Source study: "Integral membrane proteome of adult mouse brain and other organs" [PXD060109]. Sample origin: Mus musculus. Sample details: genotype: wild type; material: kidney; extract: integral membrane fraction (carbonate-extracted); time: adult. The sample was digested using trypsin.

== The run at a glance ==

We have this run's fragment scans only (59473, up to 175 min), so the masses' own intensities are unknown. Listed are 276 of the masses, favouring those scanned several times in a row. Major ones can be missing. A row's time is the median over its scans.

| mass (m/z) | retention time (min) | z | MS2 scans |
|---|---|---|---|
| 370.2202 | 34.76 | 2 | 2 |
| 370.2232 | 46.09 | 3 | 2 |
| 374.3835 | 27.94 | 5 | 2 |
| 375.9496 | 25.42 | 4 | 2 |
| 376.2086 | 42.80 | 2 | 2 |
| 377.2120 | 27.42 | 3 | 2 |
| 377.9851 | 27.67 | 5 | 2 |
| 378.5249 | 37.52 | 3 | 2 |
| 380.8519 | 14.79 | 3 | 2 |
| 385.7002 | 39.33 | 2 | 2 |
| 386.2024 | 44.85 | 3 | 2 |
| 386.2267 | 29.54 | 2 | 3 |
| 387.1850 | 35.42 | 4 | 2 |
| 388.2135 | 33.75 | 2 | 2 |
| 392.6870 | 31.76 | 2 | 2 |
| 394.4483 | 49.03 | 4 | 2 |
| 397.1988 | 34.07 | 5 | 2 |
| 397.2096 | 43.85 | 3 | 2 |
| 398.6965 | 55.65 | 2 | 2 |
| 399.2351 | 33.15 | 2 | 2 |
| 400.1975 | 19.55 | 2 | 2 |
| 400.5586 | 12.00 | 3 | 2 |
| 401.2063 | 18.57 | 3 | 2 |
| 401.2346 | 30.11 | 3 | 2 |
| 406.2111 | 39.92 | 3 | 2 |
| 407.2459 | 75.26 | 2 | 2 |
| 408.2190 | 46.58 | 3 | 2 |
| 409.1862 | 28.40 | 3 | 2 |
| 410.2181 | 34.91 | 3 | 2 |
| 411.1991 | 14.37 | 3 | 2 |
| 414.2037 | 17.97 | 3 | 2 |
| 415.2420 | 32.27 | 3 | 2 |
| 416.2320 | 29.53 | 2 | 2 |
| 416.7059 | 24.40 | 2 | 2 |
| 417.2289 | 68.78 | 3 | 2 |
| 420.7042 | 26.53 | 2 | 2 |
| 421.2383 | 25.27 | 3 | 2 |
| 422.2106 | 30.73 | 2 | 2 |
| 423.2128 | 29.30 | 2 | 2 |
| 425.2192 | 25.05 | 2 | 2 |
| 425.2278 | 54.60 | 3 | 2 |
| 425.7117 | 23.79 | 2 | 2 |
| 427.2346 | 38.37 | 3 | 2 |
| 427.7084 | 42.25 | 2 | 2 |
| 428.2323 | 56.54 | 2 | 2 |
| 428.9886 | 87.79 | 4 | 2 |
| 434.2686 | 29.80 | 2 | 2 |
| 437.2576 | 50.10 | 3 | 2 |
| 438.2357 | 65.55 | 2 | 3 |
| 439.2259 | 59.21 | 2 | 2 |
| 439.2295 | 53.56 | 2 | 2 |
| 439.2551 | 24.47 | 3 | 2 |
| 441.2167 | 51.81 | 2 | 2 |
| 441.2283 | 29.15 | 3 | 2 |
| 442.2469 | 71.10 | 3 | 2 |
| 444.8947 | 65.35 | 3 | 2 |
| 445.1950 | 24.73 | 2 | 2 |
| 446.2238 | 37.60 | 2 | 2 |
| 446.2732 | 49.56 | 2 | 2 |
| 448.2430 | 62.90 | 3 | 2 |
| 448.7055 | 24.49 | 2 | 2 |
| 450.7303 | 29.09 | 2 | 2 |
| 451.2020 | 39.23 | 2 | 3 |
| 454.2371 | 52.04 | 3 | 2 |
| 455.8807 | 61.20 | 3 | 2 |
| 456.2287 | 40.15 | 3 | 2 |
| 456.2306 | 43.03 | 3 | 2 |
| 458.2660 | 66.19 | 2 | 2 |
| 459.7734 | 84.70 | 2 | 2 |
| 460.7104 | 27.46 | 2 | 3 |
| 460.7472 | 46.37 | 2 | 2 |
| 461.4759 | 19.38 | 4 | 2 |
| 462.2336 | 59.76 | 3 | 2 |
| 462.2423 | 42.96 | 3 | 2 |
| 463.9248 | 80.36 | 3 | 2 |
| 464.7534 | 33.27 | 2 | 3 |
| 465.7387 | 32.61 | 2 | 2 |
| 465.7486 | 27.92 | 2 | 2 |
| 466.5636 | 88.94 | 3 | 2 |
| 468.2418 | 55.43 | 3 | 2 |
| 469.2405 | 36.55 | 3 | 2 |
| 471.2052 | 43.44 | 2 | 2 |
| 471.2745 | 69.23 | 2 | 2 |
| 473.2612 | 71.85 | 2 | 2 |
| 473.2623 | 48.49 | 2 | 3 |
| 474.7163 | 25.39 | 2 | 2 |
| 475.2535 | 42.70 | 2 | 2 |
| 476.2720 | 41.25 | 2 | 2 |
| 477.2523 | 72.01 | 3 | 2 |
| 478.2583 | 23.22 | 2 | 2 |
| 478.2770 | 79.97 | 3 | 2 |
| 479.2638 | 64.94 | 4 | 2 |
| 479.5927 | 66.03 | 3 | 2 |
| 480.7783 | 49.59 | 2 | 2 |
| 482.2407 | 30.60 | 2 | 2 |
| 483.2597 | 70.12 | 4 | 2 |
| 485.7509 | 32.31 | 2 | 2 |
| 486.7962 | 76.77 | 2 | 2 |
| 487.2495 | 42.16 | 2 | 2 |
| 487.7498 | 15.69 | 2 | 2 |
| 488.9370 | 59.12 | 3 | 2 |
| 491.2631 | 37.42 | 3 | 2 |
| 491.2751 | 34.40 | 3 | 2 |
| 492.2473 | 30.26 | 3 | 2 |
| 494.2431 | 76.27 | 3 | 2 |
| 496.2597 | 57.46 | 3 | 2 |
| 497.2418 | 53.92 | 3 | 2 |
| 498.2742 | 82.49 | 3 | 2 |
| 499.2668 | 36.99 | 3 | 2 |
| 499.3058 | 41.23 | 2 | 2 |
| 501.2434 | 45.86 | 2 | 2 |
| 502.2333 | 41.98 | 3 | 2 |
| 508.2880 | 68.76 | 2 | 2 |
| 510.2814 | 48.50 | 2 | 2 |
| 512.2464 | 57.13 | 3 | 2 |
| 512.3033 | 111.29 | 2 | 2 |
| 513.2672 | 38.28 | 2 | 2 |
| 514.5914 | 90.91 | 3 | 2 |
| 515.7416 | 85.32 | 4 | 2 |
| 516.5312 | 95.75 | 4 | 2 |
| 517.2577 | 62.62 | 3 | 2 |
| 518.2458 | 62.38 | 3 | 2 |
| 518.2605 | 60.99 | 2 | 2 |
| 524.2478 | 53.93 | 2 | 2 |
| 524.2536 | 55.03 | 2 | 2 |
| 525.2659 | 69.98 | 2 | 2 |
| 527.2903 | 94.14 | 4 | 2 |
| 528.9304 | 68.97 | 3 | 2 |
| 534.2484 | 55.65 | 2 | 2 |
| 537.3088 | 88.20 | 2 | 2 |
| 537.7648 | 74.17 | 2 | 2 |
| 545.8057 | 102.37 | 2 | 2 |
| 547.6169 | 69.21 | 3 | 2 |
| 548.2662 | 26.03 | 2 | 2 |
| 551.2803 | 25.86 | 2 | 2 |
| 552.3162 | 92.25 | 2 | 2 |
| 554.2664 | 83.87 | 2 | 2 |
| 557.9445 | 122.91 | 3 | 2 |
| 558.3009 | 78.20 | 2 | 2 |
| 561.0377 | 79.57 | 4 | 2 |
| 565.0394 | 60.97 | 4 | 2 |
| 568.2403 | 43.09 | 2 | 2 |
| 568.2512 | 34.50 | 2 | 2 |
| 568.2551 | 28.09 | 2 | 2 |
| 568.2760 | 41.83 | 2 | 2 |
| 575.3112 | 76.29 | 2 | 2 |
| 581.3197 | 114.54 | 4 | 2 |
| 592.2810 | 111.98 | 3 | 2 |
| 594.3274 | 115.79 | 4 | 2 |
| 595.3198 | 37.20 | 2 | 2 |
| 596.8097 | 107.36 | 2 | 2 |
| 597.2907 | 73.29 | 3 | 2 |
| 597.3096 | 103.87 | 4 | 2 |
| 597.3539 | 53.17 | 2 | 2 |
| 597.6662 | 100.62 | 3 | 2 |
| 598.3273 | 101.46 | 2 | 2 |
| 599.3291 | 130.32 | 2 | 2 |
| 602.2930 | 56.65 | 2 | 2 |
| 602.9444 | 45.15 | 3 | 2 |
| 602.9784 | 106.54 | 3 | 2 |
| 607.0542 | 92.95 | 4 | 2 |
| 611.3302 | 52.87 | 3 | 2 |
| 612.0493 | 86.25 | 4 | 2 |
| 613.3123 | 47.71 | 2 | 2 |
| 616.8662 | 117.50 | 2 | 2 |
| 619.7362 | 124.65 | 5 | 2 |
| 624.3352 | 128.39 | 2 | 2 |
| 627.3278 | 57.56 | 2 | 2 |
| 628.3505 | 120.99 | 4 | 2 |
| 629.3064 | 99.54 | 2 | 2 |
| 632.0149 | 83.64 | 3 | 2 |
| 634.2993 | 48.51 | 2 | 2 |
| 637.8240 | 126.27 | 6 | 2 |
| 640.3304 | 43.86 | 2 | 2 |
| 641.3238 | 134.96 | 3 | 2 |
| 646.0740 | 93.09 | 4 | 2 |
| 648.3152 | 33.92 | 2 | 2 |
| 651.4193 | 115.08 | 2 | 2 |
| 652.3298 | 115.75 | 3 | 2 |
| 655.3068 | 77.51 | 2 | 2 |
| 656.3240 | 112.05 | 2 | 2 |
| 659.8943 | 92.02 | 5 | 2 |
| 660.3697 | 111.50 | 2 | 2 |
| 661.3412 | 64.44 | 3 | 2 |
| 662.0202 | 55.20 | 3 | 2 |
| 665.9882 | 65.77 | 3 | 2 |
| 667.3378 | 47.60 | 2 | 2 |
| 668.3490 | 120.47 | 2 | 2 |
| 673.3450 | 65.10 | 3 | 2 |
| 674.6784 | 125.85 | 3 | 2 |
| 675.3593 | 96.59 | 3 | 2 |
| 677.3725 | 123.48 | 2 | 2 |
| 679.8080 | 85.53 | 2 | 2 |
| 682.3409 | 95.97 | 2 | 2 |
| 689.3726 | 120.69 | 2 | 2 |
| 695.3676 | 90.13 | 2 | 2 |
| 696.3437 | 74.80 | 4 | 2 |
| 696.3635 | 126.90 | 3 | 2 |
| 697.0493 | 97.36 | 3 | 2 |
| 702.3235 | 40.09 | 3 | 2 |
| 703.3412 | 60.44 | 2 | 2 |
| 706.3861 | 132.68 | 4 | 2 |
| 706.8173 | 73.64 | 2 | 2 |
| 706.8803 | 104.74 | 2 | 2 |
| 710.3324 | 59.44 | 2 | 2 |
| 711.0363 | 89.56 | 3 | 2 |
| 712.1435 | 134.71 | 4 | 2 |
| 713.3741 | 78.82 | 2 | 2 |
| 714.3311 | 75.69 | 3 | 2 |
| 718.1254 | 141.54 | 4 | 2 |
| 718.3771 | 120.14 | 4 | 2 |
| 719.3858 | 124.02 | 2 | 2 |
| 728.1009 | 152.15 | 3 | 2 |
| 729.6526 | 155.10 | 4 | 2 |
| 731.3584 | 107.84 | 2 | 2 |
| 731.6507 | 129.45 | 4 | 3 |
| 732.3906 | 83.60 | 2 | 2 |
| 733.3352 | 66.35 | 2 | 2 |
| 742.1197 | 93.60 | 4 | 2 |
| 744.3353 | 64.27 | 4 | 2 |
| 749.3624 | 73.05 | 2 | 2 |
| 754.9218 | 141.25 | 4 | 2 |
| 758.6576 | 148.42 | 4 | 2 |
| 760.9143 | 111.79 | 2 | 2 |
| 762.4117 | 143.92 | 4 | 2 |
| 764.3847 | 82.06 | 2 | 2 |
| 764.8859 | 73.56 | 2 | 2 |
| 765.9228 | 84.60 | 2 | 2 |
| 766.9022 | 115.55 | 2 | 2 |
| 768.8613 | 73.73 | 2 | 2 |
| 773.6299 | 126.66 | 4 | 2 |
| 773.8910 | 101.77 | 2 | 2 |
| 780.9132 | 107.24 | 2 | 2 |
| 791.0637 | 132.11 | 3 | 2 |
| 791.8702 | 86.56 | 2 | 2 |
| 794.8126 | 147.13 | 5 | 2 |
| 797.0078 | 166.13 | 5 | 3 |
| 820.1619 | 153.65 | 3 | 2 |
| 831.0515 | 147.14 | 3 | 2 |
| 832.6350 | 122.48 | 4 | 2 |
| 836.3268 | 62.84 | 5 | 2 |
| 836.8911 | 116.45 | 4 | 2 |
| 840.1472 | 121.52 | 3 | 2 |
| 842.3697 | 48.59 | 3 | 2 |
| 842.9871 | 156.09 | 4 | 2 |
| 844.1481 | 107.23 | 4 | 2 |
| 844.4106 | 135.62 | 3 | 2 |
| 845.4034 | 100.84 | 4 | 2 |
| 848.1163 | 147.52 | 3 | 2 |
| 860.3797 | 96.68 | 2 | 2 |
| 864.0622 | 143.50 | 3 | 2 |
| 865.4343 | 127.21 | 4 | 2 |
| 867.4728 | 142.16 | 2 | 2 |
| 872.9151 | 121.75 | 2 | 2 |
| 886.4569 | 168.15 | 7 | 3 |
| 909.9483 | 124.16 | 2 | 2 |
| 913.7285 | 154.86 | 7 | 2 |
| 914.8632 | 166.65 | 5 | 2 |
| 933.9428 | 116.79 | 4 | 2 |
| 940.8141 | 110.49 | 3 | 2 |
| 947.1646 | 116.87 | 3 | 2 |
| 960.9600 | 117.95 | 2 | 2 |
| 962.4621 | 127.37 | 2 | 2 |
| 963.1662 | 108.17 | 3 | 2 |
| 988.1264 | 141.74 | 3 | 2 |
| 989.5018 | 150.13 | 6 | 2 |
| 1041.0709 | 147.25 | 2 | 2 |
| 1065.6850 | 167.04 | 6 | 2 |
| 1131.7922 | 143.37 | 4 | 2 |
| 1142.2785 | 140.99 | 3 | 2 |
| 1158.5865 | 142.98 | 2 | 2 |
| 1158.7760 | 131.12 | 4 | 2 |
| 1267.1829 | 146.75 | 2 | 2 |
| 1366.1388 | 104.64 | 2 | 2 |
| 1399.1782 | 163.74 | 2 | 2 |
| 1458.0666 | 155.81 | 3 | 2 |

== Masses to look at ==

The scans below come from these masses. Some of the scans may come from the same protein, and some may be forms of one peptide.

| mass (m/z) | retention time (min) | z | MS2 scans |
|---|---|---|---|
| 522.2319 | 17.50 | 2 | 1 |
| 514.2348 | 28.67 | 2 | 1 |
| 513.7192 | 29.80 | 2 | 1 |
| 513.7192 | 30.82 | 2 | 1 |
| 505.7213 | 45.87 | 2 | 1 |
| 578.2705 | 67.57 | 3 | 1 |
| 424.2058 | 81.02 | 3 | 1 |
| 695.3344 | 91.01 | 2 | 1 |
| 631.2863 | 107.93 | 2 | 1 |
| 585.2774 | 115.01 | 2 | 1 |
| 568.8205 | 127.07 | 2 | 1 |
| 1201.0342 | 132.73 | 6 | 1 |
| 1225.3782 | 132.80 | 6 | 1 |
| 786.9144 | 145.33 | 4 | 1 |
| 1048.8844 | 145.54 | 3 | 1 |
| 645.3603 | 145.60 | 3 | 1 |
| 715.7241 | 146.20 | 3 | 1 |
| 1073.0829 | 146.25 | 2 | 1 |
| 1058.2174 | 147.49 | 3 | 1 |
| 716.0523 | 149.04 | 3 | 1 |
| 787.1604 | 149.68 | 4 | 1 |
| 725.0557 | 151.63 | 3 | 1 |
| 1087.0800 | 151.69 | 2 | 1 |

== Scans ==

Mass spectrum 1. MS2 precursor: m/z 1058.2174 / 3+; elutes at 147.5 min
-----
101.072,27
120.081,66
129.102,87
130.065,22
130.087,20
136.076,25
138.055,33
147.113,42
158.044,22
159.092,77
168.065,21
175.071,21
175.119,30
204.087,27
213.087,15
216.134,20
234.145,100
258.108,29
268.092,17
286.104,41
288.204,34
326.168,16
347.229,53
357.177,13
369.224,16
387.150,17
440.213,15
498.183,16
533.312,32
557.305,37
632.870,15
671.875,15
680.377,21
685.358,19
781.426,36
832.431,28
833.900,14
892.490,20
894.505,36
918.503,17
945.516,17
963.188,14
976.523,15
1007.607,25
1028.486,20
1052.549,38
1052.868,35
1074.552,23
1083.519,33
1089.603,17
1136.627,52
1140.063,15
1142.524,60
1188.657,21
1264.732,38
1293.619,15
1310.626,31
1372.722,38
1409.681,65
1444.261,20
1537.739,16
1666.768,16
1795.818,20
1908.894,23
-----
Shortlist:
1. (fo)-EQPDLNFRNPAVQEEIKEIITFWLSK - 0.70
From: Amino acid transporter heavy chain SLC3A1 (Slc3a1, Q91WV7), if the peptide is right
Peak assignments: [(147.113, "y1"), (234.145, "y2"), (347.229, "y3"), (533.312, "y4"), (680.377, "y5"), (781.426, "y6"), (894.505, "y7"), (1007.607, "y8"), (1136.627, "y9"), (1264.732, "y10"), (632.870, "y10^2"), (1444.261, "y24^2"), (963.188, "y24^3"), (158.044, "b1"), (286.104, "b2"), (498.183, "b4"), (1028.486, "b8"), (1142.524, "b9"), (1310.626, "b11"), (1409.681, "b12"), (1537.739, "b13"), (1666.768, "b14"), (833.900, "b14^2"), (1795.818, "b15"), (1908.894, "b16"), (1083.519, "b18^2"), (1140.063, "b19^2"), (129.102, "y1-H2O"), (130.087, "y1-NH3"), (216.134, "y2-H2O"), (268.092, "b2-H2O"), (258.108, "a2"), (1052.549, "precursor-NH3^3"), (213.087, "int(PD)"), (326.168, "int(PDL)"), (357.177, "int(VQE)"), (387.150, "int(QEE)"), (440.213, "int(PDLN)"), (101.072, "immonium Q"), (120.081, "immonium F"), (159.092, "immonium W")]

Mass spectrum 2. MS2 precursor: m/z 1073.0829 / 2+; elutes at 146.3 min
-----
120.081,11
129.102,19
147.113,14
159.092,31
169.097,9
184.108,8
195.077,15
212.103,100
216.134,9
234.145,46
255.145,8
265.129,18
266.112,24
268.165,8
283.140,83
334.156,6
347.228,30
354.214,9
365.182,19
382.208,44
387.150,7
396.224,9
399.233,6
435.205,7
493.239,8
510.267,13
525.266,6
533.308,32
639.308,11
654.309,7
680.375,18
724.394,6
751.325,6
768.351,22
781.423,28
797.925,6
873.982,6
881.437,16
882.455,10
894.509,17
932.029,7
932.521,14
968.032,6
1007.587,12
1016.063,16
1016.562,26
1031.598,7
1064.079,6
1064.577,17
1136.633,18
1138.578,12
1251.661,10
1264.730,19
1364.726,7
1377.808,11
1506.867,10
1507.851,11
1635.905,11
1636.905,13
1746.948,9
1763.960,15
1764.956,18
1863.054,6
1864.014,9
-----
Shortlist:
1. NPAVQEEIKEIITFWLSK - 0.99
From: Amino acid transporter heavy chain SLC3A1 (Slc3a1, Q91WV7)
Peak assignments: [(147.113, "y1"), (234.145, "y2"), (347.228, "y3"), (533.308, "y4"), (680.375, "y5"), (781.423, "y6"), (894.509, "y7"), (1007.587, "y8"), (1136.633, "y9"), (1264.730, "y10"), (1377.808, "y11"), (1506.867, "y12"), (1635.905, "y13"), (1763.960, "y14"), (1016.063, "y17^2"), (212.103, "b2"), (283.140, "b3"), (382.208, "b4"), (510.267, "b5"), (639.308, "b6"), (768.351, "b7"), (881.437, "b8"), (1138.578, "b10"), (1251.661, "b11"), (129.102, "y1-H2O"), (216.134, "y2-H2O"), (1746.948, "y14-NH3"), (195.077, "b2-NH3"), (265.129, "b3-H2O"), (266.112, "b3-NH3"), (365.182, "b4-NH3"), (493.239, "b5-NH3"), (751.325, "b7-NH3"), (724.394, "b13-H2O^2"), (797.925, "b14-H2O^2"), (184.108, "a2"), (255.145, "a3"), (354.214, "a4"), (1064.079, "precursor-H2O^2"), (1064.577, "precursor-NH3^2"), (169.097, "int(PA)"), (268.165, "int(PAV)"), (334.156, "int(FW)"), (387.150, "int(QEE)"), (396.224, "int(PAVQ)"), (435.205, "int(TFW)"), (525.266, "int(PAVQE)"), (654.309, "int(PAVQEE)"), (120.081, "immonium F"), (159.092, "immonium W"), (1016.562, "y17^2 M+1"), (1636.905, "y13 M+1"), (1764.956, "y14 M+1")]

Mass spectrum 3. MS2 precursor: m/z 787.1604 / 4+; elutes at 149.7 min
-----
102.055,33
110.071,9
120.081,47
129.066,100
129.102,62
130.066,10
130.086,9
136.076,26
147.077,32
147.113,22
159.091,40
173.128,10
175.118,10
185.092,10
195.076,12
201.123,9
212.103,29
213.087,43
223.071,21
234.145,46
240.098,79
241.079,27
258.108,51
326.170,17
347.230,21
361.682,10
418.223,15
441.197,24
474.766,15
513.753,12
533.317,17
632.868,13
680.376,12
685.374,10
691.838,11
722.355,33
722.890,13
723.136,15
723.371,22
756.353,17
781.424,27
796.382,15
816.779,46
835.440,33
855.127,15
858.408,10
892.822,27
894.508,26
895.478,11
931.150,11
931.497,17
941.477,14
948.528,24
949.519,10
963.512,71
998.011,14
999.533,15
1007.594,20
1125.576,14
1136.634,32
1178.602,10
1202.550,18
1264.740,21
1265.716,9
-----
Shortlist:
1. EQPDLNFRN(deam)PAVQEEIKEIITFWLSK - 0.45
2. EQPDLN(deam)FRNPAVQEEIKEIITFWLSK - 0.40
Same sequence; the site is what is uncertain.
From: Amino acid transporter heavy chain SLC3A1 (Slc3a1, Q91WV7)
Peak assignments (first sequence): [(147.113, "y1"), (234.145, "y2"), (347.230, "y3"), (680.376, "y5"), (781.424, "y6"), (894.508, "y7"), (1007.594, "y8"), (1136.634, "y9"), (1264.740, "y10"), (632.868, "y10^2"), (855.127, "y21^3"), (892.822, "y22^3"), (963.512, "y24^3"), (258.108, "b2"), (691.838, "b12^2"), (129.102, "y1-H2O"), (130.086, "y1-NH3"), (240.098, "b2-H2O"), (241.079, "b2-NH3"), (102.055, "a1"), (173.128, "int(LS-CO)"), (185.092, "int(PD-CO)"), (201.123, "int(LS)"), (213.087, "int(PD)"), (326.170, "int(PDL)"), (418.223, "int(NFR)"), (120.081, "immonium F"), (159.091, "immonium W")]

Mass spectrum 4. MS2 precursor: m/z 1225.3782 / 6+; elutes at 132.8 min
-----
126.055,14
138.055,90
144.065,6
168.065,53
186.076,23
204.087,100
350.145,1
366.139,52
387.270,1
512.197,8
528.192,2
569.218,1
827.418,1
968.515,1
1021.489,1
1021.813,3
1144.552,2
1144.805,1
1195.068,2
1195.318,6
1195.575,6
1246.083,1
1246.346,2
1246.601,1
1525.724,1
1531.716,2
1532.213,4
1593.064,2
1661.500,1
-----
Shortlist: no peptide assigned

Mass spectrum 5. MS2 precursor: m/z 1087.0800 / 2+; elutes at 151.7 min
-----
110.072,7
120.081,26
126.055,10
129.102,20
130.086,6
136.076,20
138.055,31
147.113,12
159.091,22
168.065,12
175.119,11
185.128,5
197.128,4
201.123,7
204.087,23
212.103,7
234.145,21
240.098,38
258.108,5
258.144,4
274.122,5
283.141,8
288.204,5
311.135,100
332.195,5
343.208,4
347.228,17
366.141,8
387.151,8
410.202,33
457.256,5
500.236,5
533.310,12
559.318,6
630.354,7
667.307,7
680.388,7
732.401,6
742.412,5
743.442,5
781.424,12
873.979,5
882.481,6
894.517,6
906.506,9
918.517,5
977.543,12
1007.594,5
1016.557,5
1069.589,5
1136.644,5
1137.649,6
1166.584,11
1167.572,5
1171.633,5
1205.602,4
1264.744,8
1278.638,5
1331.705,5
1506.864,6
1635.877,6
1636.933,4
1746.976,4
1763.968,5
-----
Compared with scan 2, this peptide measures about 27.99 Da heavier. Recurring here: scan 2's y6, y7, y8, y9, y10, y12, y13 and y14. Moved by the same mass: that scan's b2 to 240.098, b3 to 311.135, b4 to 410.202, b6 to 667.307, b10 to 1166.584.
Shortlist:
1. (fo)-NPAVQEEIKEIITFWLSK - 0.85
From: Amino acid transporter heavy chain SLC3A1 (Slc3a1, Q91WV7)
Peak assignments: [(147.113, "y1"), (234.145, "y2"), (347.228, "y3"), (533.310, "y4"), (680.388, "y5"), (781.424, "y6"), (894.517, "y7"), (1007.594, "y8"), (1136.644, "y9"), (1264.744, "y10"), (1506.864, "y12"), (1635.877, "y13"), (1763.968, "y14"), (882.481, "y14^2"), (240.098, "b2"), (311.135, "b3"), (410.202, "b4"), (667.307, "b6"), (1166.584, "b10"), (129.102, "y1-H2O"), (130.086, "y1-NH3"), (873.979, "y14-NH3^2"), (212.103, "a2"), (283.141, "a3"), (201.123, "int(LS)"), (258.108, "int(QE)"), (258.144, "int(KE)"), (387.151, "int(QEE)"), (500.236, "int(QEEI)"), (120.081, "immonium F"), (159.091, "immonium W"), (1137.649, "y9 M+1")]

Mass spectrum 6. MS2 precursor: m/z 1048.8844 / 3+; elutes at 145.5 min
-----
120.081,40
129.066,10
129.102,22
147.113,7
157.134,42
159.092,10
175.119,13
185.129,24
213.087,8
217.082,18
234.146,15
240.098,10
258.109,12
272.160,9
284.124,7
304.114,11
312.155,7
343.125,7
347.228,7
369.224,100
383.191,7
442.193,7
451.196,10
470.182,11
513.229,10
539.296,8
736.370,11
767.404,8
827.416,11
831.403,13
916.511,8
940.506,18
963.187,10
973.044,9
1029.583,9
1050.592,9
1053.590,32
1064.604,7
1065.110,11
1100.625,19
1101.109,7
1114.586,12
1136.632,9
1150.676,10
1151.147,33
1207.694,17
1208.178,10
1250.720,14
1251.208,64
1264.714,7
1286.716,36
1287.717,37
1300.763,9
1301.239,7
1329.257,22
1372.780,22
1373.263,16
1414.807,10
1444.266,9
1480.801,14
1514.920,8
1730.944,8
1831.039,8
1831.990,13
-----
Relative to scan 2, the neutral mass is about 999.48 Da heavier. Recurring here: scan 2's y1, y2, y3, y9 and y10.
Shortlist:
1. EQPDLNFRNPAVQEEIKEIITFWLSK - 0.90
From: Amino acid transporter heavy chain SLC3A1 (Slc3a1, Q91WV7)
Peak assignments: [(147.113, "y1"), (234.146, "y2"), (347.228, "y3"), (1136.632, "y9"), (1264.714, "y10"), (1151.147, "y19^2"), (1444.266, "y24^2"), (963.187, "y24^3"), (258.109, "b2"), (470.182, "b4"), (129.102, "y1-H2O"), (240.098, "b2-H2O"), (442.193, "a4"), (120.081, "immonium F"), (159.092, "immonium W")]

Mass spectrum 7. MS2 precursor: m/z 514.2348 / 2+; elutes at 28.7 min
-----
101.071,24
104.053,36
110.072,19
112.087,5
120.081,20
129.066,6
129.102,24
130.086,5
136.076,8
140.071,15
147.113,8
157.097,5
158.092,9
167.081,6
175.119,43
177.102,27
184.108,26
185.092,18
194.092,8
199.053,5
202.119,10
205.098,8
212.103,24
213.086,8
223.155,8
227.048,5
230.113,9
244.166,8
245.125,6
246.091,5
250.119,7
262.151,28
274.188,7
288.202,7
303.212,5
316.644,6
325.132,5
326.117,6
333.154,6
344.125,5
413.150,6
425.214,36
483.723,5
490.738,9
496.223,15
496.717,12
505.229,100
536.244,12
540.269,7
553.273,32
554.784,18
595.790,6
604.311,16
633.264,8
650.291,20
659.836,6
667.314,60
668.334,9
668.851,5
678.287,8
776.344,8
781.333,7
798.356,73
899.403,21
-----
Shortlist:
1. QTMNQYSR - 0.99
From: Amino acid transporter heavy chain SLC3A1 (Slc3a1, Q91WV7)
Peak assignments: [(175.119, "y1"), (262.151, "y2"), (425.214, "y3"), (553.273, "y4"), (667.314, "y5"), (798.356, "y6"), (899.403, "y7"), (230.113, "b2"), (158.092, "y1-NH3"), (245.125, "y2-NH3"), (536.244, "y4-NH3"), (650.291, "y5-NH3"), (781.333, "y6-NH3"), (212.103, "b2-H2O"), (213.086, "b2-NH3"), (344.125, "b3-NH3"), (101.071, "a1"), (202.119, "a2"), (505.229, "precursor-H2O^2"), (246.091, "int(MN)"), (104.053, "immonium M"), (112.087, "immonium R-NH3"), (136.076, "immonium Y")]

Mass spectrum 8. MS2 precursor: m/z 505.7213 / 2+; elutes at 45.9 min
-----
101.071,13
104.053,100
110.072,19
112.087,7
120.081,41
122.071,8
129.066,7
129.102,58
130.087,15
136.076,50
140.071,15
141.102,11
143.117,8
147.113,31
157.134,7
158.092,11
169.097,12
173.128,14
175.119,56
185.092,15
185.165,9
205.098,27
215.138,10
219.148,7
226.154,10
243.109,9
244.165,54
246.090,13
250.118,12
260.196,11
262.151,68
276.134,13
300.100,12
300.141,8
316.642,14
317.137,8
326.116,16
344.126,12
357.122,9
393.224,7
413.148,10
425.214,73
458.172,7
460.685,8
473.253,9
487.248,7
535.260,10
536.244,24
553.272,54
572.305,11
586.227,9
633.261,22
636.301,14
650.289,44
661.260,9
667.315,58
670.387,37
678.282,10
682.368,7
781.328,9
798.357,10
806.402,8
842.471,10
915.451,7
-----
Compared with scan 7, the neutral mass is about 17.03 Da lighter. The peaks in common include that scan's y1, y2, y3, y4, y5 and y6.
Shortlist:
1. (pyro)-QTMNQYSR - 0.99
From: Amino acid transporter heavy chain SLC3A1 (Slc3a1, Q91WV7)
Peak assignments: [(175.119, "y1"), (262.151, "y2"), (425.214, "y3"), (553.272, "y4"), (667.315, "y5"), (798.357, "y6"), (344.126, "b3"), (458.172, "b4"), (586.227, "b5"), (158.092, "y1-NH3"), (535.260, "y4-H2O"), (536.244, "y4-NH3"), (650.289, "y5-NH3"), (781.328, "y6-NH3"), (326.116, "b3-H2O"), (185.092, "a2"), (243.109, "int(NQ)"), (246.090, "int(MN)"), (101.071, "immonium Q"), (104.053, "immonium M"), (112.087, "immonium R-NH3"), (136.076, "immonium Y")]

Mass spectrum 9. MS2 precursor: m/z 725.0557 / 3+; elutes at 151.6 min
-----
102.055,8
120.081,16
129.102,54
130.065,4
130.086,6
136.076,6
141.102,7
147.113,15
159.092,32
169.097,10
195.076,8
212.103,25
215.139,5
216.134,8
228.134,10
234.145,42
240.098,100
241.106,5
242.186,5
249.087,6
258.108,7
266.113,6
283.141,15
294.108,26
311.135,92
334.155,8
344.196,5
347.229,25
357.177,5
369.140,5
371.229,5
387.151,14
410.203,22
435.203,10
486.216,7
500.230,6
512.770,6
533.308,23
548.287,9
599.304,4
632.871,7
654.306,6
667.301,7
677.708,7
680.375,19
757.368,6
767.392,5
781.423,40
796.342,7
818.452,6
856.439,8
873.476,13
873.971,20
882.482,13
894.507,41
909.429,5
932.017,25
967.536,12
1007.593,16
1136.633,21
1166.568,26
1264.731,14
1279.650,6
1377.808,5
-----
Same neutral mass as scan 5, at another charge and at about the same time. Recurring here: scan 5's y4, y5, y6, y7, y8, y9, y10 and y14^2.
Shortlist:
1. (fo)-NPAVQEEIKEIITFWLSK - 0.80
From: Amino acid transporter heavy chain SLC3A1 (Slc3a1, Q91WV7), if the peptide is right
Peak assignments: [(147.113, "y1"), (234.145, "y2"), (347.229, "y3"), (533.308, "y4"), (680.375, "y5"), (781.423, "y6"), (894.507, "y7"), (1007.593, "y8"), (1136.633, "y9"), (1264.731, "y10"), (632.871, "y10^2"), (1377.808, "y11"), (818.452, "y13^2"), (882.482, "y14^2"), (932.017, "y15^2"), (967.536, "y16^2"), (677.708, "y17^3"), (240.098, "b2"), (311.135, "b3"), (410.203, "b4"), (667.301, "b6"), (796.342, "b7"), (909.429, "b8"), (1166.568, "b10"), (1279.650, "b11"), (129.102, "y1-H2O"), (130.086, "y1-NH3"), (216.134, "y2-H2O"), (873.476, "y14-H2O^2"), (873.971, "y14-NH3^2"), (294.108, "b3-NH3"), (212.103, "a2"), (283.141, "a3"), (141.102, "int(PA-CO)"), (169.097, "int(PA)"), (215.139, "int(IT)"), (228.134, "int(VQ)"), (242.186, "int(IK)"), (258.108, "int(QE)"), (334.155, "int(FW)"), (357.177, "int(VQE)"), (369.140, "int(QEE-H2O)"), (371.229, "int(EIK)"), (387.151, "int(QEE)"), (435.203, "int(TFW)"), (486.216, "int(VQEE)"), (548.287, "int(ITFW)"), (654.306, "int(PAVQEE)"), (102.055, "immonium E"), (120.081, "immonium F"), (159.092, "immonium W")]

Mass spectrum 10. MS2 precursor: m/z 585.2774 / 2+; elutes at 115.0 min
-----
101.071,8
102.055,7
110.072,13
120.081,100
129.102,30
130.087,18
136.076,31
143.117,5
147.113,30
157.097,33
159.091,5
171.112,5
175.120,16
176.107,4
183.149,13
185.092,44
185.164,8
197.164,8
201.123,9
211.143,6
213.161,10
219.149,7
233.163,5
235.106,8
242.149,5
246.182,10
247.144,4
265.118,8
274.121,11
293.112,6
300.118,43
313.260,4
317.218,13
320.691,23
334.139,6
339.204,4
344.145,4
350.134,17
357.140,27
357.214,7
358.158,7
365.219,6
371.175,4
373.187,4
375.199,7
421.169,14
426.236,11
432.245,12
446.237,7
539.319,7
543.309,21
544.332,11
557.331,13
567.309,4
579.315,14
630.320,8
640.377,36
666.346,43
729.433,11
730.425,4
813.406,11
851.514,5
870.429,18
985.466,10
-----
Shortlist:
1. (fo)-GVDGFSFDAVK - 0.90
From: Amino acid transporter heavy chain SLC3A1 (Slc3a1, Q91WV7)
Peak assignments: [(147.113, "y1"), (246.182, "y2"), (317.218, "y3"), (432.245, "y4"), (579.315, "y5"), (666.346, "y6"), (813.406, "y7"), (870.429, "y8"), (985.466, "y9"), (185.092, "b2"), (300.118, "b3"), (357.140, "b4"), (129.102, "y1-H2O"), (130.087, "y1-NH3"), (157.097, "a2"), (143.117, "int(AV-CO)"), (171.112, "int(AV)"), (235.106, "int(FS)"), (334.139, "int(FDA)"), (350.134, "int(SFD)"), (421.169, "int(SFDA)"), (120.081, "immonium F")]

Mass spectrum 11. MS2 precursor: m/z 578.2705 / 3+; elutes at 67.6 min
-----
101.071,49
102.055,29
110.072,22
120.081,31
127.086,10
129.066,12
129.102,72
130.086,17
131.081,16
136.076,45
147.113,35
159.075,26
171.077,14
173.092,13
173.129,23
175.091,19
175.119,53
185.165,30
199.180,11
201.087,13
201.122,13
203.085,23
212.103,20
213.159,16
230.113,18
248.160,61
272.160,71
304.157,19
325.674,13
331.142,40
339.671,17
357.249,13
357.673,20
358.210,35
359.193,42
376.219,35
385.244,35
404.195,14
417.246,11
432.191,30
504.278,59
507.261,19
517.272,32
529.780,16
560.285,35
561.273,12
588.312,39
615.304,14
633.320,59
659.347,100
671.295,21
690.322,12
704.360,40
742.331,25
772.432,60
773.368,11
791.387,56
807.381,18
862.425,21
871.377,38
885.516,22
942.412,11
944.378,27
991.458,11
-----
Shortlist:
1. YRFM(ox)GAEASAESIER - 0.99
From: Amino acid transporter heavy chain SLC3A1 (Slc3a1, Q91WV7)
Peak assignments: [(175.119, "y1"), (417.246, "y3"), (504.278, "y4"), (633.320, "y5"), (704.360, "y6"), (791.387, "y7"), (862.425, "y8"), (671.295, "b5"), (742.331, "b6"), (871.377, "b7"), (942.412, "b8"), (615.304, "y5-H2O"), (807.381, "b7-CH4SO"), (212.103, "int(ASA-H2O)"), (230.113, "int(ASA)"), (102.055, "immonium E"), (120.081, "immonium F"), (136.076, "immonium Y")]
Likely also present: TGLLIAAGGGGAAK/2 at m/z 578.84, with y1 147.113, b2 159.075, b3 272.160, b4 385.244, y7 517.272, y8 588.312, y9 659.347, y10 772.432, y11 885.516

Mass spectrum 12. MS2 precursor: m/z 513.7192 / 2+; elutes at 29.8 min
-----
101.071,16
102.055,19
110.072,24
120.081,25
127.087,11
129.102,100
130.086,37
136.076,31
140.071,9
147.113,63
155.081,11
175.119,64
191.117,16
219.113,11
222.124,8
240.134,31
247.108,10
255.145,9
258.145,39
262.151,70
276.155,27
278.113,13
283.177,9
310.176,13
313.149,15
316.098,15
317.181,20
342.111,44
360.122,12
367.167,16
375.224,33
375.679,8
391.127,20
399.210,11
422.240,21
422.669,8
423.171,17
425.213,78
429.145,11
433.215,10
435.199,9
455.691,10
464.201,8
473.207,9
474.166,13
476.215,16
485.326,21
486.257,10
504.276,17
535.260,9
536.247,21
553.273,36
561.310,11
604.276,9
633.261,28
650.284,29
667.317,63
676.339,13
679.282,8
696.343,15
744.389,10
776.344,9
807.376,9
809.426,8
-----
Relative to scan 8, this peptide measures about 16.00 Da heavier. Recurring here: that scan's y1, y2, y3, y4 and y5. Shifted by that mass: that scan's b3 to 360.122, b4 to 474.166.
Shortlist:
1. (pyro)-QTM(ox)NQYSR - 0.99
From: Amino acid transporter heavy chain SLC3A1 (Slc3a1, Q91WV7)
Peak assignments: [(175.119, "y1"), (262.151, "y2"), (425.213, "y3"), (553.273, "y4"), (667.317, "y5"), (360.122, "b3"), (474.166, "b4"), (535.260, "y4-H2O"), (536.247, "y4-NH3"), (650.284, "y5-NH3"), (342.111, "b3-H2O"), (101.071, "immonium Q"), (136.076, "immonium Y")]

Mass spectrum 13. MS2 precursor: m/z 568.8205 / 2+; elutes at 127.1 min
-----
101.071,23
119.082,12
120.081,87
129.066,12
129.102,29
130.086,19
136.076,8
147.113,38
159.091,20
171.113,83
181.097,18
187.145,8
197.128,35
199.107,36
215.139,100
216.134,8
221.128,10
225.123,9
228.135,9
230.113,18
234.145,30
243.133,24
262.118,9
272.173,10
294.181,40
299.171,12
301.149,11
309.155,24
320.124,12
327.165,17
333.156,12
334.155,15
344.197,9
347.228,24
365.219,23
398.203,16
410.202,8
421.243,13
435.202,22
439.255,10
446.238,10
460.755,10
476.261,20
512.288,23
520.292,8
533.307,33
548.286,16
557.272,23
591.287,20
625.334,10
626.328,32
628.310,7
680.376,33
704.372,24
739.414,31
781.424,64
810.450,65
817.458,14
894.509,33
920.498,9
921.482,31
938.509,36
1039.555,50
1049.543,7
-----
Against scan 2, this peptide measures about 1008.52 Da lighter. Recurring here: that scan's y1, y2, y3, y4, y5, y6 and y7. Shifted by that mass: that scan's b11 to 243.133 (b2 here).
Shortlist:
1. EIITFWLSK - 0.99
From: Amino acid transporter heavy chain SLC3A1 (Slc3a1, Q91WV7)
Peak assignments: [(147.113, "y1"), (234.145, "y2"), (347.228, "y3"), (533.307, "y4"), (680.376, "y5"), (781.424, "y6"), (894.509, "y7"), (243.133, "b2"), (129.102, "y1-H2O"), (130.086, "y1-NH3"), (216.134, "y2-H2O"), (225.123, "b2-H2O"), (439.255, "b4-H2O"), (215.139, "a2"), (435.202, "int(TFW)"), (548.286, "int(ITFW)"), (120.081, "immonium F"), (159.091, "immonium W")]

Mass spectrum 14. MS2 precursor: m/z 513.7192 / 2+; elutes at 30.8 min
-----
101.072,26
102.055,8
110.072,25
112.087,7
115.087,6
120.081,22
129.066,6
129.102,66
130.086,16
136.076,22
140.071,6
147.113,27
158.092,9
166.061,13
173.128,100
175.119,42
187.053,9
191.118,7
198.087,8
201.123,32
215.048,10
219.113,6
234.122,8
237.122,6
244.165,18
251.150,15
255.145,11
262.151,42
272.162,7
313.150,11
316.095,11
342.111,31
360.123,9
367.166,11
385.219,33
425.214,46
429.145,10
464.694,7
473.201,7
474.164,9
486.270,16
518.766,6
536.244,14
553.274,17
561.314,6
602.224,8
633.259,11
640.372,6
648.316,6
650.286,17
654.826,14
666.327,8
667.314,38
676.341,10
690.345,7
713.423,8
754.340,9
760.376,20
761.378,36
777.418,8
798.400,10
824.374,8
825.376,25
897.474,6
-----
Same precursor as scan 12. Recurring here: scan 12's b3, b4, y1, y2, y3, y4 and y5.
Shortlist:
1. (pyro)-QTM(ox)NQYSR - 0.99
From: Amino acid transporter heavy chain SLC3A1 (Slc3a1, Q91WV7)
Peak assignments: [(175.119, "y1"), (262.151, "y2"), (425.214, "y3"), (553.274, "y4"), (667.314, "y5"), (360.123, "b3"), (474.164, "b4"), (602.224, "b5"), (158.092, "y1-NH3"), (536.244, "y4-NH3"), (650.286, "y5-NH3"), (342.111, "b3-H2O"), (101.072, "immonium Q"), (112.087, "immonium R-NH3"), (136.076, "immonium Y")]

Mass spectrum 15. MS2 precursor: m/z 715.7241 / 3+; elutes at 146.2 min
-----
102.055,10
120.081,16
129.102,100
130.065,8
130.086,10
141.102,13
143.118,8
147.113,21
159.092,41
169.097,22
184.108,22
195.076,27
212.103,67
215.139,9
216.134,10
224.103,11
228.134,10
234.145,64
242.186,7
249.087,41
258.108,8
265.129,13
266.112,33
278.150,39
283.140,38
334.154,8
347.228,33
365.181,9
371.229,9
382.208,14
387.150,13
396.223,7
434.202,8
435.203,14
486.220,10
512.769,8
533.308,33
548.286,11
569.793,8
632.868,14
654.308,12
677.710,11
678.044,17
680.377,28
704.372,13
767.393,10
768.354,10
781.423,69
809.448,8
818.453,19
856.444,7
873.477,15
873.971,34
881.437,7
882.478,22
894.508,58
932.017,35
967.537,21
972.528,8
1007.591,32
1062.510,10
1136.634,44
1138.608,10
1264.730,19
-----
The same neutral mass as scan 2, at another charge and at about the same time. The peaks in common include that scan's y3, y4, y5, y6, y7, y8, y9 and y10.
Shortlist:
1. NPAVQEEIKEIITFWLSK - 0.99
From: Amino acid transporter heavy chain SLC3A1 (Slc3a1, Q91WV7)
Peak assignments: [(147.113, "y1"), (234.145, "y2"), (347.228, "y3"), (533.308, "y4"), (680.377, "y5"), (781.423, "y6"), (894.508, "y7"), (1007.591, "y8"), (1136.634, "y9"), (1264.730, "y10"), (632.868, "y10^2"), (818.453, "y13^2"), (882.478, "y14^2"), (932.017, "y15^2"), (967.537, "y16^2"), (677.710, "y17^3"), (212.103, "b2"), (283.140, "b3"), (382.208, "b4"), (768.354, "b7"), (881.437, "b8"), (569.793, "b10^2"), (129.102, "y1-H2O"), (130.086, "y1-NH3"), (216.134, "y2-H2O"), (809.448, "y13-H2O^2"), (873.477, "y14-H2O^2"), (873.971, "y14-NH3^2"), (195.076, "b2-NH3"), (265.129, "b3-H2O"), (266.112, "b3-NH3"), (365.181, "b4-NH3"), (184.108, "a2"), (141.102, "int(PA-CO)"), (169.097, "int(PA)"), (215.139, "int(IT)"), (228.134, "int(VQ)"), (242.186, "int(IK)"), (258.108, "int(QE)"), (334.154, "int(FW)"), (371.229, "int(EIK)"), (387.150, "int(QEE)"), (396.223, "int(PAVQ)"), (435.203, "int(TFW)"), (486.220, "int(VQEE)"), (548.286, "int(ITFW)"), (654.308, "int(PAVQEE)"), (102.055, "immonium E"), (120.081, "immonium F"), (159.092, "immonium W"), (678.044, "y17^3 M+1")]

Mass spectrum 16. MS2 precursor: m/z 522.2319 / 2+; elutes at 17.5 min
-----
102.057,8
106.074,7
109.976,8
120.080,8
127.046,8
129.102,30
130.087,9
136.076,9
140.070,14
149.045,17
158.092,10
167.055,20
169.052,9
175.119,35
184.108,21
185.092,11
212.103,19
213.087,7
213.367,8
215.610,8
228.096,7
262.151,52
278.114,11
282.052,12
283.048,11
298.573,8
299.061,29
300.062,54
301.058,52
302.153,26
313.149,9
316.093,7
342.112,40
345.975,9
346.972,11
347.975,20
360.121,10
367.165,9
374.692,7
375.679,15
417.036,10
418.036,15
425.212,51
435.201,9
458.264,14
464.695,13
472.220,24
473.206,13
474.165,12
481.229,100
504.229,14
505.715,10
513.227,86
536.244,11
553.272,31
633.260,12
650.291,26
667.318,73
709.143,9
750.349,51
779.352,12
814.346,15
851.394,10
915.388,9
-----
Against scan 7, the neutral mass is about 15.99 Da heavier. Recurring here: scan 7's y1, y2, y3, y4 and y5. Moved by the same mass: that scan's y6 to 814.346, y7 to 915.388.
Shortlist:
1. QTM(ox)NQYSR - 0.99
From: Amino acid transporter heavy chain SLC3A1 (Slc3a1, Q91WV7)
Peak assignments: [(175.119, "y1"), (262.151, "y2"), (425.212, "y3"), (553.272, "y4"), (667.318, "y5"), (814.346, "y6"), (915.388, "y7"), (158.092, "y1-NH3"), (536.244, "y4-NH3"), (650.291, "y5-NH3"), (750.349, "y6-CH4SO"), (851.394, "y7-CH4SO"), (212.103, "b2-H2O"), (213.087, "b2-NH3"), (313.149, "b3-CH4SO"), (360.121, "b3-NH3"), (474.165, "b4-NH3"), (513.227, "precursor-H2O^2"), (136.076, "immonium Y")]

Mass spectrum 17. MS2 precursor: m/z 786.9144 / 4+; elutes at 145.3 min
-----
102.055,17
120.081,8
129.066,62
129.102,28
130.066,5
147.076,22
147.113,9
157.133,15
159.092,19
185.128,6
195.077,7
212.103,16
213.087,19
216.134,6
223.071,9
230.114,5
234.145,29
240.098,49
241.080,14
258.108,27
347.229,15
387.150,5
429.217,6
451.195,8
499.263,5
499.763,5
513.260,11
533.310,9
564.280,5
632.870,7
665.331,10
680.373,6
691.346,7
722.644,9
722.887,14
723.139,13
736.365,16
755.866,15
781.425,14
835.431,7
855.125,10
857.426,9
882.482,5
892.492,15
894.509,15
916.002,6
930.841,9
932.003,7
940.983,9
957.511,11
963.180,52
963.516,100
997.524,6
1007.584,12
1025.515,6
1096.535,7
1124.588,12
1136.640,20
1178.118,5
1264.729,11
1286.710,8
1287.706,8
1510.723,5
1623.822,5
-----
The same neutral mass as scan 6, at another charge and at about the same time. The peaks in common include scan 6's b2, y1, y2, y3, y9, y10 and y24^3.
Shortlist:
1. EQPDLNFRNPAVQEEIKEIITFWLSK - 0.99
From: Amino acid transporter heavy chain SLC3A1 (Slc3a1, Q91WV7)
Peak assignments: [(147.113, "y1"), (234.145, "y2"), (347.229, "y3"), (533.310, "y4"), (680.373, "y5"), (781.425, "y6"), (894.509, "y7"), (1007.584, "y8"), (1136.640, "y9"), (1264.729, "y10"), (632.870, "y10^2"), (882.482, "y14^2"), (892.492, "y22^3"), (930.841, "y23^3"), (963.180, "y24^3"), (722.644, "y24^4"), (258.108, "b2"), (691.346, "b12^2"), (129.102, "y1-H2O"), (216.134, "y2-H2O"), (240.098, "b2-H2O"), (241.080, "b2-NH3"), (102.055, "a1"), (230.114, "a2"), (212.103, "int(NP)"), (213.087, "int(PD)"), (387.150, "int(QEE)"), (120.081, "immonium F"), (159.092, "immonium W"), (963.516, "y24^3 M+1")]

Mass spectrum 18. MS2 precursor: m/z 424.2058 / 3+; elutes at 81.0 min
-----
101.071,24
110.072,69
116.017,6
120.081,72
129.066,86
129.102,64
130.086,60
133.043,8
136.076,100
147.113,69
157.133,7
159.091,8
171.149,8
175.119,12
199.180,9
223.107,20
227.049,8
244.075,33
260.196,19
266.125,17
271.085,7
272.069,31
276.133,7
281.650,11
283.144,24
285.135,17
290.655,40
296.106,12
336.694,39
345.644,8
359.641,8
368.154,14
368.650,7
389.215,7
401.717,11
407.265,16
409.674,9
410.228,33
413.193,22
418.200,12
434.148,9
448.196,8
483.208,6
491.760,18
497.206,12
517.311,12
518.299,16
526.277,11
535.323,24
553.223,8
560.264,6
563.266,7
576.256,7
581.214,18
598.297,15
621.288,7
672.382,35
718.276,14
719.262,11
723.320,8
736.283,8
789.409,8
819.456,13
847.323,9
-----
Shortlist:
1. QC(cam)YFHQFLK - 0.99
From: Amino acid transporter heavy chain SLC3A1 (Slc3a1, Q91WV7)
Peak assignments: [(147.113, "y1"), (260.196, "y2"), (407.265, "y3"), (535.323, "y4"), (672.382, "y5"), (336.694, "y5^2"), (819.456, "y6"), (410.228, "y6^2"), (491.760, "y7^2"), (736.283, "b5"), (368.650, "b5^2"), (129.102, "y1-H2O"), (130.086, "y1-NH3"), (517.311, "y4-H2O"), (518.299, "y4-NH3"), (401.717, "y6-NH3^2"), (563.266, "y8-NH3^2"), (271.085, "b2-H2O"), (272.069, "b2-NH3"), (434.148, "b3-H2O"), (581.214, "b4-H2O"), (718.276, "b5-H2O"), (719.262, "b5-NH3"), (359.641, "b5-H2O^2"), (847.323, "b6-NH3"), (497.206, "b7-H2O^2"), (101.071, "a1"), (418.200, "precursor-H2O^3"), (266.125, "int(HQ)"), (276.133, "int(QF)"), (285.135, "int(FH)"), (389.215, "int(QFL)"), (413.193, "int(FHQ)"), (448.196, "int(YFH)"), (526.277, "int(HQFL)"), (560.264, "int(FHQF)"), (576.256, "int(YFHQ)"), (110.072, "immonium H"), (120.081, "immonium F"), (133.043, "immonium C(cam)"), (136.076, "immonium Y")]

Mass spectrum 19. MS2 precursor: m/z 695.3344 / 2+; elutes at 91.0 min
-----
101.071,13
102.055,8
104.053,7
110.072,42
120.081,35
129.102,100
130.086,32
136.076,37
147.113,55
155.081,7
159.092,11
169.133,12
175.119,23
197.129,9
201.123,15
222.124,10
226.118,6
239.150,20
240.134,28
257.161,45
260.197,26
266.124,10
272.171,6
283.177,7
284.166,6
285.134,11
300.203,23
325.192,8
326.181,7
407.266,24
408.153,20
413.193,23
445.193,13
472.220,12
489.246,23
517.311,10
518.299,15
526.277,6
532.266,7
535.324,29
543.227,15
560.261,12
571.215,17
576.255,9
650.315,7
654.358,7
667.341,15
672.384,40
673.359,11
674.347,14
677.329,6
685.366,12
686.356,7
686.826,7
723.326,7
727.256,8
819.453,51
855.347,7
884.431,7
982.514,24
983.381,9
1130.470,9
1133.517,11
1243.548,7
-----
Relative to scan 18, this peptide measures about 119.06 Da heavier. Recurring here: that scan's y1, y2, y3, y4, y5 and y6. Shifted by that mass: scan 18's b5 to 855.347 (b6 here).
Shortlist:
1. KQC(triox)YFHQFLK - 0.90
From: Amino acid transporter heavy chain SLC3A1 (Slc3a1, Q91WV7)
Peak assignments: [(147.113, "y1"), (260.197, "y2"), (407.266, "y3"), (535.324, "y4"), (672.384, "y5"), (819.453, "y6"), (982.514, "y7"), (1133.517, "y8"), (257.161, "b2"), (408.153, "b3"), (571.215, "b4"), (855.347, "b6"), (1130.470, "b8"), (1243.548, "b9"), (129.102, "y1-H2O"), (130.086, "y1-NH3"), (517.311, "y4-H2O"), (518.299, "y4-NH3"), (239.150, "b2-H2O"), (240.134, "b2-NH3"), (686.826, "precursor-NH3^2"), (266.124, "int(HQ)"), (285.134, "int(FH)"), (413.193, "int(FHQ)"), (526.277, "int(HQFL)"), (560.261, "int(FHQF)"), (576.255, "int(YFHQ)"), (101.071, "immonium Q"), (110.072, "immonium H"), (120.081, "immonium F"), (136.076, "immonium Y")]

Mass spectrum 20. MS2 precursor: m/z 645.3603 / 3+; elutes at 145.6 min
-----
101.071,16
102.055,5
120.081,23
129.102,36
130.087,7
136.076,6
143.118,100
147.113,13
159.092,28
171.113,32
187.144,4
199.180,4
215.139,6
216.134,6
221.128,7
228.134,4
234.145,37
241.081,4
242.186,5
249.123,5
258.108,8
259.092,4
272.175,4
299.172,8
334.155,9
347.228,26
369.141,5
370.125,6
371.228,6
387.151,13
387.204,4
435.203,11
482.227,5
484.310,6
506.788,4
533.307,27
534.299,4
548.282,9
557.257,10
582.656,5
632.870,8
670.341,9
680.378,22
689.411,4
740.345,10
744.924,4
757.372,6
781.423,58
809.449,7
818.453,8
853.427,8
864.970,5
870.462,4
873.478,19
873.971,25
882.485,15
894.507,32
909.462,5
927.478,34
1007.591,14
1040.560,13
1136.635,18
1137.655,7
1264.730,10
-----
Against scan 15, the neutral mass is about 211.09 Da lighter. Recurring here: that scan's y6, y7, y8, y9, y10, y10^2, y13^2 and y14^2. Shifted by that mass: scan 15's b4 to 171.113 (b2 here), b7 to 557.257 (b5 here), b8 to 670.341 (b6 here).
Shortlist:
1. AVQEEIKEIITFWLSK - 0.99
From: Amino acid transporter heavy chain SLC3A1 (Slc3a1, Q91WV7)
Peak assignments: [(147.113, "y1"), (234.145, "y2"), (347.228, "y3"), (533.307, "y4"), (680.378, "y5"), (781.423, "y6"), (894.507, "y7"), (1007.591, "y8"), (1136.635, "y9"), (1264.730, "y10"), (632.870, "y10^2"), (689.411, "y11^2"), (818.453, "y13^2"), (882.485, "y14^2"), (171.113, "b2"), (299.172, "b3"), (557.257, "b5"), (670.341, "b6"), (927.478, "b8"), (1040.560, "b9"), (129.102, "y1-H2O"), (130.087, "y1-NH3"), (216.134, "y2-H2O"), (744.924, "y12-H2O^2"), (809.449, "y13-H2O^2"), (873.478, "y14-H2O^2"), (873.971, "y14-NH3^2"), (909.462, "b8-H2O"), (143.118, "a2"), (187.144, "int(IT-CO)"), (215.139, "int(IT)"), (221.128, "int(TF-CO)"), (228.134, "int(VQ)"), (241.081, "int(EE-H2O)"), (242.186, "int(IK)"), (249.123, "int(TF)"), (258.108, "int(QE)"), (259.092, "int(EE)"), (334.155, "int(FW)"), (369.141, "int(QEE-H2O)"), (371.228, "int(EIK)"), (387.151, "int(QEE)"), (387.204, "int(WLS)"), (435.203, "int(TFW)"), (484.310, "int(IKEI)"), (101.071, "immonium Q"), (102.055, "immonium E"), (120.081, "immonium F"), (159.092, "immonium W")]

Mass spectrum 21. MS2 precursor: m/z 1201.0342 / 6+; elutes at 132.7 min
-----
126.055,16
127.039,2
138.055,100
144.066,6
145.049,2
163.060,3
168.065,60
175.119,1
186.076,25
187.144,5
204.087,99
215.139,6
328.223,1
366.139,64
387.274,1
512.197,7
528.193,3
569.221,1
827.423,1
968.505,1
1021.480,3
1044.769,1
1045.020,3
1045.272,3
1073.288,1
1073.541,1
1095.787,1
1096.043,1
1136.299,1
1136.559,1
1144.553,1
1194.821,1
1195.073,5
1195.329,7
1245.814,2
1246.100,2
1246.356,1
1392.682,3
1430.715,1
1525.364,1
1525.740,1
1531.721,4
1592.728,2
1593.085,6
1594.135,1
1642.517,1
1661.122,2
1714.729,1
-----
Shortlist: unidentified

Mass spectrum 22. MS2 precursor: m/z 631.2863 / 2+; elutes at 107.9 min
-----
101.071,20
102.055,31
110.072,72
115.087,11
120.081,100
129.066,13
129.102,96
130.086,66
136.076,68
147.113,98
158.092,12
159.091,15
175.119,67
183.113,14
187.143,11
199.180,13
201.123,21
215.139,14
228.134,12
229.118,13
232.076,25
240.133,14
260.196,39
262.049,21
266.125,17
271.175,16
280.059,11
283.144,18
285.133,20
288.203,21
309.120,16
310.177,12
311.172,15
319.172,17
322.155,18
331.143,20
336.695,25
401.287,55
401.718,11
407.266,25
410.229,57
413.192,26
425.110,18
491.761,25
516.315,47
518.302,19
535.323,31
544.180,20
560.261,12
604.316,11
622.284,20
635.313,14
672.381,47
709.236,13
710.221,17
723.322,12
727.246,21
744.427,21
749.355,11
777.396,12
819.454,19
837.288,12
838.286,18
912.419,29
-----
Relative to scan 18, this peptide measures about 9.04 Da lighter. Shared peaks include that scan's y2, y3, y4, y5, y5^2, y6, y6^2 and y7^2. Shifted by that mass: scan 18's b5 to 727.246.
Shortlist:
1. QC(triox)YFHQFLK - 0.90
From: Amino acid transporter heavy chain SLC3A1 (Slc3a1, Q91WV7)
Peak assignments: [(147.113, "y1"), (260.196, "y2"), (407.266, "y3"), (535.323, "y4"), (672.381, "y5"), (336.695, "y5^2"), (819.454, "y6"), (410.229, "y6^2"), (491.761, "y7^2"), (280.059, "b2"), (727.246, "b5"), (129.102, "y1-H2O"), (130.086, "y1-NH3"), (518.302, "y4-NH3"), (401.718, "y6-NH3^2"), (262.049, "b2-H2O"), (425.110, "b3-H2O"), (709.236, "b5-H2O"), (710.221, "b5-NH3"), (838.286, "b6-NH3"), (101.071, "a1"), (622.284, "precursor-H2O^2"), (266.125, "int(HQ)"), (285.133, "int(FH)"), (413.192, "int(FHQ)"), (560.261, "int(FHQF)"), (110.072, "immonium H"), (120.081, "immonium F"), (136.076, "immonium Y")]

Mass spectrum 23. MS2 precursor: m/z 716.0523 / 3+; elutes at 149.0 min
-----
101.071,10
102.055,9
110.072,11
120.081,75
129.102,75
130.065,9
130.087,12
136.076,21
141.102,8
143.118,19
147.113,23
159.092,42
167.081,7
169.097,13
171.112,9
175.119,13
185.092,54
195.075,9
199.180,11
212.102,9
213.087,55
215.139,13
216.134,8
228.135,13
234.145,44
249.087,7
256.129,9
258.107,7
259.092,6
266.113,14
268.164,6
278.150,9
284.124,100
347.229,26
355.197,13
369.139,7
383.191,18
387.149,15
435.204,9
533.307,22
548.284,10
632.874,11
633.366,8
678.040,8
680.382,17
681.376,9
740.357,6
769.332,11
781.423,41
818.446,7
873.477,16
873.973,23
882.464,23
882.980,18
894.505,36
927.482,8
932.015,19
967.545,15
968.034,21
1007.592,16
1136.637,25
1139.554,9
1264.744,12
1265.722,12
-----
Compared with scan 2, the neutral mass is about 0.98 Da heavier. Recurring here: that scan's y3, y4, y5, y6, y7, y8, y9 and y10. Shifted by that mass: scan 2's b2 to 213.087, b3 to 284.124, b4 to 383.191, b7 to 769.332, b10 to 1139.554.
Shortlist:
1. N(deam)PAVQEEIKEIITFWLSK - 0.98
From: Amino acid transporter heavy chain SLC3A1 (Slc3a1, Q91WV7)
Peak assignments: [(147.113, "y1"), (234.145, "y2"), (347.229, "y3"), (533.307, "y4"), (680.382, "y5"), (781.423, "y6"), (894.505, "y7"), (1007.592, "y8"), (1136.637, "y9"), (1264.744, "y10"), (632.874, "y10^2"), (818.446, "y13^2"), (932.015, "y15^2"), (967.545, "y16^2"), (213.087, "b2"), (284.124, "b3"), (383.191, "b4"), (769.332, "b7"), (1139.554, "b10"), (129.102, "y1-H2O"), (130.087, "y1-NH3"), (216.134, "y2-H2O"), (873.477, "y14-H2O^2"), (873.973, "y14-NH3^2"), (195.075, "b2-H2O"), (266.113, "b3-H2O"), (185.092, "a2"), (256.129, "a3"), (355.197, "a4"), (141.102, "int(PA-CO)"), (143.118, "int(AV-CO)"), (169.097, "int(PA)"), (171.112, "int(AV)"), (215.139, "int(IT)"), (228.135, "int(VQ)"), (258.107, "int(QE)"), (259.092, "int(EE)"), (268.164, "int(PAV)"), (369.139, "int(QEE-H2O)"), (387.149, "int(QEE)"), (435.204, "int(TFW)"), (548.284, "int(ITFW)"), (101.071, "immonium Q"), (102.055, "immonium E"), (120.081, "immonium F"), (159.092, "immonium W")]

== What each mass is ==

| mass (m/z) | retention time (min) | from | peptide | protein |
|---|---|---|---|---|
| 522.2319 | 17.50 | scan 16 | QTM(ox)NQYSR | Slc3a1 |
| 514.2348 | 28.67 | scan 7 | QTMNQYSR | Slc3a1 |
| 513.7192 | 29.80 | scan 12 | (pyro)-QTM(ox)NQYSR | Slc3a1 |
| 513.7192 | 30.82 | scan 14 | (pyro)-QTM(ox)NQYSR | Slc3a1 |
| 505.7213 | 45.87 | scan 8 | (pyro)-QTMNQYSR | Slc3a1 |
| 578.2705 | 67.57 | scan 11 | YRFM(ox)GAEASAESIER | Slc3a1 |
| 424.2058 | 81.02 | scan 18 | QC(cam)YFHQFLK | Slc3a1 |
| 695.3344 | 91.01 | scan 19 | KQC(triox)YFHQFLK | Slc3a1 |
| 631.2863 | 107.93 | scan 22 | QC(triox)YFHQFLK | Slc3a1 |
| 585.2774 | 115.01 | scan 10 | (fo)-GVDGFSFDAVK | Slc3a1 |
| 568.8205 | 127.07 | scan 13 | EIITFWLSK | Slc3a1 |
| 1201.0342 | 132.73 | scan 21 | unknown | - |
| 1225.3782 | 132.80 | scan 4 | unknown | - |
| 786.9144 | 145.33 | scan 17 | EQPDLNFRNPAVQEEIKEIITFWLSK | Slc3a1 |
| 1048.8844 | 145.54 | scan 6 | EQPDLNFRNPAVQEEIKEIITFWLSK | Slc3a1 |
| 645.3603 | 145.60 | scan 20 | AVQEEIKEIITFWLSK | Slc3a1 |
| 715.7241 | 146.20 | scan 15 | NPAVQEEIKEIITFWLSK | Slc3a1 |
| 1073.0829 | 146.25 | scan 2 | NPAVQEEIKEIITFWLSK | Slc3a1 |
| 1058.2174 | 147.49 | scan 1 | (fo)-EQPDLNFRNPAVQEEIKEIITFWLSK (uncertain) | Slc3a1, if the peptide is right |
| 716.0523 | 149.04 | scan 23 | N(deam)PAVQEEIKEIITFWLSK | Slc3a1 |
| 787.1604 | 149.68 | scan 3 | EQPDLNFRN(deam)PAVQEEIKEIITFWLSK (site uncertain) | Slc3a1 |
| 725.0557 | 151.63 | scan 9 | (fo)-NPAVQEEIKEIITFWLSK (uncertain) | Slc3a1, if the peptide is right |
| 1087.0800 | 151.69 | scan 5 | (fo)-NPAVQEEIKEIITFWLSK | Slc3a1 |

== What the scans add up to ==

- Scans 2, 3, 5, 6, 7, 8, 10, 11, 12, 13, 14, 15, 16, 17, 18, 19, 20, 22 and 23: 9 peptides of Amino acid transporter heavy chain SLC3A1 (Slc3a1, Q91WV7). These scans cover residues 270-316, 365-372 and 377-391 of its 685 residues. Scans 1 and 9 may belong here too.